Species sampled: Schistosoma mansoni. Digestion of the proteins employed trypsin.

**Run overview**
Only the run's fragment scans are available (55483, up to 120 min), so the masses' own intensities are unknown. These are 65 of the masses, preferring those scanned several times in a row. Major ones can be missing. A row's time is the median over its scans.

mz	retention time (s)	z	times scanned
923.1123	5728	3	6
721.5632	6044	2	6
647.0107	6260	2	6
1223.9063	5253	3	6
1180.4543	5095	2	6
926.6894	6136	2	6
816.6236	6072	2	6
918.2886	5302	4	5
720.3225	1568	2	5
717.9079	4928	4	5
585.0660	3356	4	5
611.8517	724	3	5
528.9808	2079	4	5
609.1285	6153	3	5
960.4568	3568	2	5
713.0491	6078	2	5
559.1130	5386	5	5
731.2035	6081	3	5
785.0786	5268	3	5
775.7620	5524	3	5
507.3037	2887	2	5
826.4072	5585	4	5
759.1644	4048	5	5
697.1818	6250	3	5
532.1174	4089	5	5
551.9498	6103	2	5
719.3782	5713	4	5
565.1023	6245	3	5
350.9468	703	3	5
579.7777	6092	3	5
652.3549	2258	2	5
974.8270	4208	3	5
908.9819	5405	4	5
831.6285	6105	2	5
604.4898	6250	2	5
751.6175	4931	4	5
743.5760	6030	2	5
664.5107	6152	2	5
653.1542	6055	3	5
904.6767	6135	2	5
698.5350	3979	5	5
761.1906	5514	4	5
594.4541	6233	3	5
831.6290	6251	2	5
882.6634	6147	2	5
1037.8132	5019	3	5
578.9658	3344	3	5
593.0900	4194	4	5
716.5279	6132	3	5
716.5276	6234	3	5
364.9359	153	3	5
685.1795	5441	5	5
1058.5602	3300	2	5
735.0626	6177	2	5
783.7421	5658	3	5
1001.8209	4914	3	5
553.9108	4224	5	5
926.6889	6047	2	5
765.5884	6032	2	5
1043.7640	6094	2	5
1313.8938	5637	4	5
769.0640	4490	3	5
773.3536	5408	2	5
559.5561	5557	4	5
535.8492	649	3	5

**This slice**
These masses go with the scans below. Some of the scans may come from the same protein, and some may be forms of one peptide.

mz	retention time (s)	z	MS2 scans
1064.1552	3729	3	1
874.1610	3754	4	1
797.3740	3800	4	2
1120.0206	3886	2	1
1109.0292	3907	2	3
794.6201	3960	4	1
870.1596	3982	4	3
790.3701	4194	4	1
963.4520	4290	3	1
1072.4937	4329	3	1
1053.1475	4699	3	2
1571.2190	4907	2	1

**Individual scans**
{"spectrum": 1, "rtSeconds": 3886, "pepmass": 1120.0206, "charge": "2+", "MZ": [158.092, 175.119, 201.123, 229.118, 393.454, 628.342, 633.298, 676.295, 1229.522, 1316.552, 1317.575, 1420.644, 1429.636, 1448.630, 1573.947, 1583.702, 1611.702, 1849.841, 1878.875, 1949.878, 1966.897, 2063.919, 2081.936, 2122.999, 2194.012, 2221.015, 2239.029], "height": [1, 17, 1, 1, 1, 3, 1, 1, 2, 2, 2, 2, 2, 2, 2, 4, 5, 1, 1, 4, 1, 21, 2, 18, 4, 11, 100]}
Likeliest peptide: DLYSNTVLSGGSTMYPGIADR, carrying a sodium ion in place of a proton (+21.982 Da) at an undetermined site (prob. 0.40)
From: Actin-1 (P53470), if the peptide is right
Explained peaks: 158.09: y1-NH3 | 175.12: y1 | 628.34: y6 | 1317.58: b13 | 1420.64: a14 | 1448.63: b14 | 1583.70: a15 | 1611.70: b15 | 1878.88: b18 | 1949.88: b19 | 2239.03: prec

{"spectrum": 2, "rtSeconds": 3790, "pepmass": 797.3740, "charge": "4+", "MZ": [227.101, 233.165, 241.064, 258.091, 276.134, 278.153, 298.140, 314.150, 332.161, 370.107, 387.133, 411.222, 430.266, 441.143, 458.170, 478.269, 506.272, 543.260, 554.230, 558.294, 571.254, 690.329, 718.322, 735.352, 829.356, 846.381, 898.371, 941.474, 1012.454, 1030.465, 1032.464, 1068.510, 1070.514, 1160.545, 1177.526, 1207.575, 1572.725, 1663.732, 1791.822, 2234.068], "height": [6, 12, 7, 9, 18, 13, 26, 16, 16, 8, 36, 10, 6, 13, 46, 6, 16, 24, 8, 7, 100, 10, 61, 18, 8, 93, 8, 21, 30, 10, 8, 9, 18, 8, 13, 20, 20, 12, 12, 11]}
Likeliest peptide: C[Carbamidomethyl]PEALFQPSFLGMEAS[Formyl]GIHETTYNSIMK (prob. 0.30)
From: Actin-1 (P53470), if the peptide is right
Explained peaks: 227.10: internal-PE | 258.09: b2 | 276.13: internal-FQ | 278.15: y2 | 298.14: internal-PEA | 314.15: internal-PSF-H2O | 332.16: internal-PSF | 387.13: b3 | 411.22: internal-PEAL | 458.17: b4 | 478.27: y4 | 543.26: a5 | 558.29: internal-PEALF | 571.25: b5 | 690.33: a6 | 718.32: b6 | 829.36: b7-NH3 | 846.38: b7 | 1012.45: b9-H2O | 1030.47: b9 | 1068.51: y9-H2O | 1177.53: b10

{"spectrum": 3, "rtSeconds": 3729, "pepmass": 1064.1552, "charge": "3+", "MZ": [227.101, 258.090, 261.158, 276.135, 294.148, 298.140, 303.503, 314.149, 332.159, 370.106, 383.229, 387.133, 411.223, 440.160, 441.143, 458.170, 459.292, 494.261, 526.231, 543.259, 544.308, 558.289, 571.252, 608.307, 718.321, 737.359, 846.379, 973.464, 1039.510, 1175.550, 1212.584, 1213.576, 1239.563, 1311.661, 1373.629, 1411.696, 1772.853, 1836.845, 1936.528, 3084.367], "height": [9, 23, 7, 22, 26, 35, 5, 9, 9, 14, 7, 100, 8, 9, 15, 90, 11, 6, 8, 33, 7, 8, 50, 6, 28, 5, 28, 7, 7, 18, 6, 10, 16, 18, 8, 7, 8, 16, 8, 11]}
Likeliest peptide: C[Carbamidomethyl]PEALFQPSFLGM[Oxidation]EASGIHETTYNSIM[Oxidation]K (prob. 0.90)
From: Actin-1 (P53470)
Explained peaks: 227.10: internal-PE | 258.09: b2 | 261.16: internal-LF | 276.14: y2-H2O | 294.15: y2 | 298.14: internal-PEA | 314.15: internal-PSF-H2O | 332.16: internal-PSF | 387.13: b3 | 411.22: internal-PEAL | 440.16: b4-H2O | 458.17: b4 | 494.26: y4 | 543.26: a5 | 544.31: y5-CH4SO | 558.29: internal-PEALF | 571.25: b5 | 608.31: y5 | 718.32: b6 | 846.38: b7 | 973.46: y8 | 1239.56: y10 | 1836.85: y17-CH4SO

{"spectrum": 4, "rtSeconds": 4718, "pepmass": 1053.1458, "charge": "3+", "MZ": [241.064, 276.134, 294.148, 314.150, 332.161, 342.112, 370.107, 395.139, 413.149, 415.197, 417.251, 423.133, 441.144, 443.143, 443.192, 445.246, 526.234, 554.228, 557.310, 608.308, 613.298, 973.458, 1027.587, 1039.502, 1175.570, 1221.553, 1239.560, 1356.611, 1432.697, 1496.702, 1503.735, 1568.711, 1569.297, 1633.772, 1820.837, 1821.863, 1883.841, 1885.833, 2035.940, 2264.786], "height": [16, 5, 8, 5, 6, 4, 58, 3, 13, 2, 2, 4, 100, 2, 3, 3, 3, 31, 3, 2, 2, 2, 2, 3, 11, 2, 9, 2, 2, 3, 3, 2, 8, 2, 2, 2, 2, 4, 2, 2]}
Likeliest peptide: C[Pyro-carbamidomethyl]PEALFQPSFLGMEASGIHETTYNSIM[Oxidation]K (prob. 0.40)
From: Actin-1 (P53470), if the peptide is right
Explained peaks: 241.06: b2 | 276.13: internal-FQ | 294.15: y2 | 314.15: internal-PSF-H2O | 332.16: internal-PSF | 342.11: a3 | 370.11: b3 | 413.15: a4 | 423.13: b4-H2O | 441.14: b4 | 445.25: internal-PSFL | 526.23: a5 | 554.23: b5 | 608.31: y5 | 973.46: y8 | 1175.57: y10-CH4SO | 1221.55: y10-H2O | 1239.56: y10 | 1432.70: y13-CH4SO | 1496.70: y13 | 1503.74: y14-CH4SO | 1820.84: y17-CH4SO

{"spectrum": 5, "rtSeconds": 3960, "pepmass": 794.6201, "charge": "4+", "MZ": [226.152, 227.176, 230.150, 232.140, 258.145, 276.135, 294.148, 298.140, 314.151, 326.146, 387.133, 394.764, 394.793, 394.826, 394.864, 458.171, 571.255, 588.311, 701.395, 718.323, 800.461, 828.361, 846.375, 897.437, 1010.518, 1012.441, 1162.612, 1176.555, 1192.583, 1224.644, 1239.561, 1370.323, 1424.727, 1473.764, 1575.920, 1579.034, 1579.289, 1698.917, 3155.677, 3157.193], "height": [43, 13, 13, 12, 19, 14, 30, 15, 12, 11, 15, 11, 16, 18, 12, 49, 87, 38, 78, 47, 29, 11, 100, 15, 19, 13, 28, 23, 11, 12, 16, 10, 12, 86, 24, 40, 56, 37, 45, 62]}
Likeliest peptide: C[Carbamidomethyl]PEALFQPSFLGMEASGIHETTYNSIM[Oxidation]K selected as M+1 (prob. 0.90)
From: Actin-1 (P53470)
Explained peaks: 230.15: y2-CH4SO | 258.15: internal-SGI | 294.15: y2 | 298.14: internal-PEA | 387.13: b3 | 458.17: b4 | 571.26: b5 | 718.32: b6 | 846.38: b7 | 1239.56: y10

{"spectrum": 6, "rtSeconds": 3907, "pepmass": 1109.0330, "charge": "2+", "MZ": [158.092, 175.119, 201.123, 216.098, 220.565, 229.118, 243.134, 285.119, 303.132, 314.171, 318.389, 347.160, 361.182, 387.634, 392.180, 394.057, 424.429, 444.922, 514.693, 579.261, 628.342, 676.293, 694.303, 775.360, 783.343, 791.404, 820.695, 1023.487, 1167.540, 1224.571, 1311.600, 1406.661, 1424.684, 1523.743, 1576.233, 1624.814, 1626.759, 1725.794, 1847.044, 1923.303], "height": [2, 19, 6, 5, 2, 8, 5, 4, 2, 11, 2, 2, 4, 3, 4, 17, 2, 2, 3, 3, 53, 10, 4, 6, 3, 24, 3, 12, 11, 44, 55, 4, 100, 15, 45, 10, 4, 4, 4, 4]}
Likeliest peptide: DLYSNTVLSGGSTMYPGIADR (prob. 0.99)
From: Actin-1 (P53470)
Explained peaks: 158.09: y1-NH3 | 175.12: y1 | 201.12: a2 | 216.10: internal-NT | 229.12: b2 | 285.12: internal-SNT-H2O | 303.13: internal-SNT | 361.18: y3 | 392.18: b3 | 628.34: y6 | 676.29: b6-H2O | 694.30: b6 | 775.36: b7-H2O | 791.40: y7 | 1023.49: y9 | 1167.54: y11 | 1224.57: y12 | 1311.60: y13 | 1406.66: y14-H2O | 1424.68: y14 | 1523.74: y15 | 1624.81: y16 | 1725.79: b17-H2O

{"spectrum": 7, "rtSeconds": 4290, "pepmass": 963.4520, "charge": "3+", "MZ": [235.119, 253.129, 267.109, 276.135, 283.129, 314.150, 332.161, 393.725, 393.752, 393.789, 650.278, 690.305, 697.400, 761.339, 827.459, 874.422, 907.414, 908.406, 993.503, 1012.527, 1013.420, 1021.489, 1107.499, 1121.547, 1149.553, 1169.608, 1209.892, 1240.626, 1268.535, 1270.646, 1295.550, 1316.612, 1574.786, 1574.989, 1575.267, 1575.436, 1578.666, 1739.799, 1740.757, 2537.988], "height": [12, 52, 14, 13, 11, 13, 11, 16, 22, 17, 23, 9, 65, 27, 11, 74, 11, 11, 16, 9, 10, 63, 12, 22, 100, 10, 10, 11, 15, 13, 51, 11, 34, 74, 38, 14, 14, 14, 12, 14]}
Likeliest peptide: FRC[Carbamidomethyl]PEALFQPSFLGMEASGIHETTY (prob. 0.90)
From: Actin-1 (P53470)
Explained peaks: 267.11: internal-HE | 276.14: internal-FQ | 283.13: y2 | 314.15: internal-PSF-H2O | 332.16: internal-PSF | 650.28: y5 | 690.31: b5 | 761.34: b6 | 874.42: b7 | 907.41: y8 | 993.50: a8 | 1021.49: b8 | 1107.50: y10 | 1149.55: b9 | 1295.55: y12 | 1316.61: b11-NH3 | 1739.80: y16

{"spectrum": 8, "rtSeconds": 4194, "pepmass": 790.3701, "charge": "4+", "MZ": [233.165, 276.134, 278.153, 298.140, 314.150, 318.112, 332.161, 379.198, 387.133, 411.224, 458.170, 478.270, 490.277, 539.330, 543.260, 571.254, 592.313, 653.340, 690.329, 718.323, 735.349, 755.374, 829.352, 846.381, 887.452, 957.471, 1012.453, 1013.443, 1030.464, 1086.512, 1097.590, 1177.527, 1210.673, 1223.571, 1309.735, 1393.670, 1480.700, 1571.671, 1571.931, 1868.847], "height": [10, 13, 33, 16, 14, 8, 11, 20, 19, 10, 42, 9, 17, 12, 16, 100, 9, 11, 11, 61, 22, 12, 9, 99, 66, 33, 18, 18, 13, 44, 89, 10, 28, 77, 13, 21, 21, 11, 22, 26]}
Relative to scan 3, the neutral mass is about 31.99 Da lighter. The peaks in common include scan 3's b3, b4, b5, b6 and b7.
Likeliest peptide: C[Carbamidomethyl]PEALFQPSFLGMEASGIHETTYNSIMK (prob. 0.99)
From: Actin-1 (P53470)
Explained peaks: 276.13: internal-FQ | 278.15: y2 | 298.14: internal-PEA | 314.15: internal-PSF-H2O | 318.11: internal-GME | 332.16: internal-PSF | 387.13: b3 | 411.22: internal-PEAL | 458.17: b4 | 478.27: y4 | 543.26: a5 | 571.25: b5 | 592.31: y5 | 690.33: a6 | 718.32: b6 | 755.37: y6 | 829.35: b7-NH3 | 846.38: b7 | 957.47: y8 | 1012.45: b9-H2O | 1013.44: b9-NH3 | 1030.46: b9 | 1086.51: y9 | 1177.53: b10 | 1223.57: y10 | 1393.67: y12 | 1480.70: y13 | 1868.85: y17
Further peaks fit a co-eluting peptide: SKYPLITGSLVLPIPHYPAFR, charge 3, m/z 790.45; its peaks: 379.20: b3 | 490.28: y4 | 653.34: y5 | 887.45: y7 | 1097.59: y9 | 1210.67: y10 | 1309.74: y11

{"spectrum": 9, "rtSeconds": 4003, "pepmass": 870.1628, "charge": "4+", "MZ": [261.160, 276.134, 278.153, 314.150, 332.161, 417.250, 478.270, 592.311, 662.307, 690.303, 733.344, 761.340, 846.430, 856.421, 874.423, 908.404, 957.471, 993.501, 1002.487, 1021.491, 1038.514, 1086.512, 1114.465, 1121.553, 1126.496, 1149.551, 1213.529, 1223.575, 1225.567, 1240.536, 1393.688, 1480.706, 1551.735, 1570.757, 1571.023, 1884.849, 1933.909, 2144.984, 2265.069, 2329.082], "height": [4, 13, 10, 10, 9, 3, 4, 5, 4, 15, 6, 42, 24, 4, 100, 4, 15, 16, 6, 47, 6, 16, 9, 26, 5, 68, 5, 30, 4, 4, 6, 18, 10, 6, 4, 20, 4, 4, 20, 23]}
Compared with scan 8, the neutral mass is about 319.17 Da heavier. The peaks in common include scan 8's y2, y4, y5, y8, y9, y10 and y12.
Likeliest peptide: FRC[Carbamidomethyl]PEALFQPSFLGM[Oxidation]EASGIHETTYNSIMK (prob. 0.99)
From: Actin-1 (P53470)
Explained peaks: 261.16: internal-LF | 276.13: internal-FQ | 278.15: y2 | 314.15: internal-PSF-H2O | 332.16: internal-PSF | 478.27: y4 | 592.31: y5 | 662.31: a5 | 690.30: b5 | 733.34: a6 | 761.34: b6 | 846.43: a7 | 856.42: y7 | 874.42: b7 | 957.47: y8 | 993.50: a8 | 1021.49: b8 | 1086.51: y9 | 1121.55: a9 | 1149.55: b9 | 1223.58: y10 | 1393.69: y12 | 1480.71: b12 | 1551.74: y14 | 1884.85: y17 | 2144.98: y19 | 2329.08: y21

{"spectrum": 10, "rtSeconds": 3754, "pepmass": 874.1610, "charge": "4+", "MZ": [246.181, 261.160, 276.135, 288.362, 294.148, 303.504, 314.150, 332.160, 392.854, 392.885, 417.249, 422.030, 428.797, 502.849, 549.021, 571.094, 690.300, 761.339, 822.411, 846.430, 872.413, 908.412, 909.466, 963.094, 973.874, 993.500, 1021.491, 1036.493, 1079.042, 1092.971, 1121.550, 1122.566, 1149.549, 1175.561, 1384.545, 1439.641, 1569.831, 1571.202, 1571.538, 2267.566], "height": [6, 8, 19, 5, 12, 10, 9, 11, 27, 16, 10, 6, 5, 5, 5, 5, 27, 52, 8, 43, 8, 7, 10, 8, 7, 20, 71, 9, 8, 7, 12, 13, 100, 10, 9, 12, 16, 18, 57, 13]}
Relative to scan 9, the neutral mass is about 15.99 Da heavier. The peaks in common include scan 9's b5, b6, b8 and b9. Moved by the same mass: scan 9's y2 to 294.15, y7 to 872.41.
Likeliest peptide: FRC[Carbamidomethyl]PEALFQPSFLGM[Oxidation]EASGIHETTYNSIM[Oxidation]K (prob. 0.60)
From: Actin-1 (P53470), if the peptide is right
Explained peaks: 276.14: y2-H2O | 294.15: y2 | 314.15: internal-PSF-H2O | 332.16: internal-PSF | 690.30: b5 | 761.34: b6 | 872.41: y7 | 909.47: y8-CH4SO | 993.50: a8 | 1021.49: b8 | 1121.55: a9 | 1149.55: b9 | 1175.56: y10-CH4SO

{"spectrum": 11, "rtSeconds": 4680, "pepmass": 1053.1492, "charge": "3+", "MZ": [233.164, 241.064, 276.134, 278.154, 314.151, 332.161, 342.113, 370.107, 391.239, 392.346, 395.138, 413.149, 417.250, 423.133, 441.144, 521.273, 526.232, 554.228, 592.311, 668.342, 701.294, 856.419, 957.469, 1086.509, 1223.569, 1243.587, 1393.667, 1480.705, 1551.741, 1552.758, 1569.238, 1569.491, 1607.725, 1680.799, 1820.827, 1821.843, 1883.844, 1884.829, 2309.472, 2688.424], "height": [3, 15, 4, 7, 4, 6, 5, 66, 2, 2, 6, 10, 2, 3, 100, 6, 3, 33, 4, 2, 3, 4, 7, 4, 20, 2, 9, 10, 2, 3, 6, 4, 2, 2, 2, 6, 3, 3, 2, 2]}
Relative to scan 8, the neutral mass is about 1.03 Da lighter. Recurring here: that scan's y2, y5, y8, y9, y10, y12 and y13.
Likeliest peptide: C[Pyro-carbamidomethyl]PEALFQPSFLGM[Oxidation]EASGIHETTYNSIMK (prob. 0.65) / C[Pyro-carbamidomethyl]PEALFQP[Oxidation]SFLGMEASGIHETTYNSIMK (prob. 0.05)
From: Actin-1 (P53470), if the peptide is right
Explained peaks, assuming the first: 241.06: b2 | 276.13: internal-FQ | 278.15: y2 | 314.15: internal-PSF-H2O | 332.16: internal-PSF | 342.11: a3 | 370.11: b3 | 391.24: y3 | 413.15: a4 | 423.13: b4-H2O | 441.14: b4 | 526.23: a5 | 554.23: b5 | 592.31: y5 | 701.29: b6 | 856.42: y7 | 957.47: y8 | 1086.51: y9 | 1223.57: y10 | 1393.67: y12 | 1480.71: y13 | 1551.74: y14 | 1680.80: y15 | 1884.83: y17

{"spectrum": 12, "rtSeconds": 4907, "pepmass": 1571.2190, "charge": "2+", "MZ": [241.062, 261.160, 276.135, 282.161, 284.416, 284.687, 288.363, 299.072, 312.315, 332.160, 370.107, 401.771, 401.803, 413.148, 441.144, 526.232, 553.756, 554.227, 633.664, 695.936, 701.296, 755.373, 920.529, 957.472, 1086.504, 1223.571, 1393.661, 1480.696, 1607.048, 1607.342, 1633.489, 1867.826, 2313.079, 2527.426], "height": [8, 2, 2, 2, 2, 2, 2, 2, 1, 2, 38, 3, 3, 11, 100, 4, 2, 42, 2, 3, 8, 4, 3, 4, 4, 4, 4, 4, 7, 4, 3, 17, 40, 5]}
Likeliest peptide: C[Pyro-carbamidomethyl]PEALFQPSFLGMEASGIHETTYNSIMK (prob. 0.40)
From: Actin-1 (P53470), if the peptide is right
Explained peaks: 241.06: b2 | 261.16: internal-LF | 276.14: internal-FQ | 332.16: internal-PSF | 370.11: b3 | 413.15: a4 | 441.14: b4 | 526.23: a5 | 554.23: b5 | 701.30: b6 | 755.37: y6 | 957.47: y8 | 1086.50: y9 | 1223.57: y10 | 1393.66: y12 | 1480.70: y13 | 2313.08: y21

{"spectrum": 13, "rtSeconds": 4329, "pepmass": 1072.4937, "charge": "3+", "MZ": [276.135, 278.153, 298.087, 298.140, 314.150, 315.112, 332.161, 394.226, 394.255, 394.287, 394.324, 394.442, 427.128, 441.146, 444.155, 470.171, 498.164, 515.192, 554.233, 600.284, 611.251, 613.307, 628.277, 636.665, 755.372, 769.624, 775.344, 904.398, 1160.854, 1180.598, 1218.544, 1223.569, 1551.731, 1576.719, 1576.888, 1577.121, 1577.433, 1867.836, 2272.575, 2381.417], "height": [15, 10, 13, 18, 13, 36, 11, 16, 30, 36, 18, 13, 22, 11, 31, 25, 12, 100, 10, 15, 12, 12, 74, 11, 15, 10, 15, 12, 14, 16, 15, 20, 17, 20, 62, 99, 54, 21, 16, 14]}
Likeliest peptide: [Carbamidomethyl]-C[Carbamidomethyl]PEALFQPSFLGMEASGIHETTYNSIMK (prob. 0.35)
From: Actin-1 (P53470), if the peptide is right
Explained peaks: 278.15: y2 | 298.14: internal-PEA | 314.15: internal-PSF-H2O | 315.11: b2 | 332.16: internal-PSF | 444.16: b3 | 515.19: b4 | 600.28: a5 | 628.28: b5 | 755.37: y6 | 775.34: b6 | 1223.57: y10

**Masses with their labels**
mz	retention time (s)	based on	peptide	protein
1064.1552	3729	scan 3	C[Carbamidomethyl]PEALFQPSFLGM[Oxidation]EASGIHETTYNSIM[Oxidation]K	Actin-1 (P53470)
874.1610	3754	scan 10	FRC[Carbamidomethyl]PEALFQPSFLGM[Oxidation]EASGIHETTYNSIM[Oxidation]K (uncertain)	Actin-1 (P53470), if the peptide is right
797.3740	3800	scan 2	C[Carbamidomethyl]PEALFQPSFLGMEAS[Formyl]GIHETTYNSIMK (only a guess)	Actin-1 (P53470), if the peptide is right
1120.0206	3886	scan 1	DLYSNTVLSGGSTMYPGIADR, carrying a sodium ion in place of a proton (+21.982 Da) at an undetermined site (only a guess)	Actin-1 (P53470), if the peptide is right
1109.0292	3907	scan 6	DLYSNTVLSGGSTMYPGIADR	Actin-1 (P53470)
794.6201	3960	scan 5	C[Carbamidomethyl]PEALFQPSFLGMEASGIHETTYNSIM[Oxidation]K selected as M+1	Actin-1 (P53470)
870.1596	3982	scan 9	FRC[Carbamidomethyl]PEALFQPSFLGM[Oxidation]EASGIHETTYNSIMK	Actin-1 (P53470)
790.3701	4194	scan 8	C[Carbamidomethyl]PEALFQPSFLGMEASGIHETTYNSIMK	Actin-1 (P53470)
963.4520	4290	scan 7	FRC[Carbamidomethyl]PEALFQPSFLGMEASGIHETTY	Actin-1 (P53470)
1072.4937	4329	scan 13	[Carbamidomethyl]-C[Carbamidomethyl]PEALFQPSFLGMEASGIHETTYNSIMK (only a guess)	Actin-1 (P53470), if the peptide is right
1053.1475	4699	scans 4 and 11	C[Pyro-carbamidomethyl]PEALFQPSFLGM[Oxidation]EASGIHETTYNSIMK (uncertain)	Actin-1 (P53470), if the peptide is right
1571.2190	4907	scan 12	C[Pyro-carbamidomethyl]PEALFQPSFLGMEASGIHETTYNSIMK (only a guess)	Actin-1 (P53470), if the peptide is right

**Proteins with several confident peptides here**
- Scans 3, 5, 6, 7, 8 and 9: 4 peptides of Actin-1 (P53470). These scans cover residues 256-285 and 293-313 of its 376 residues. Scans 1, 2, 4, 10, 11, 12 and 13 may belong here too.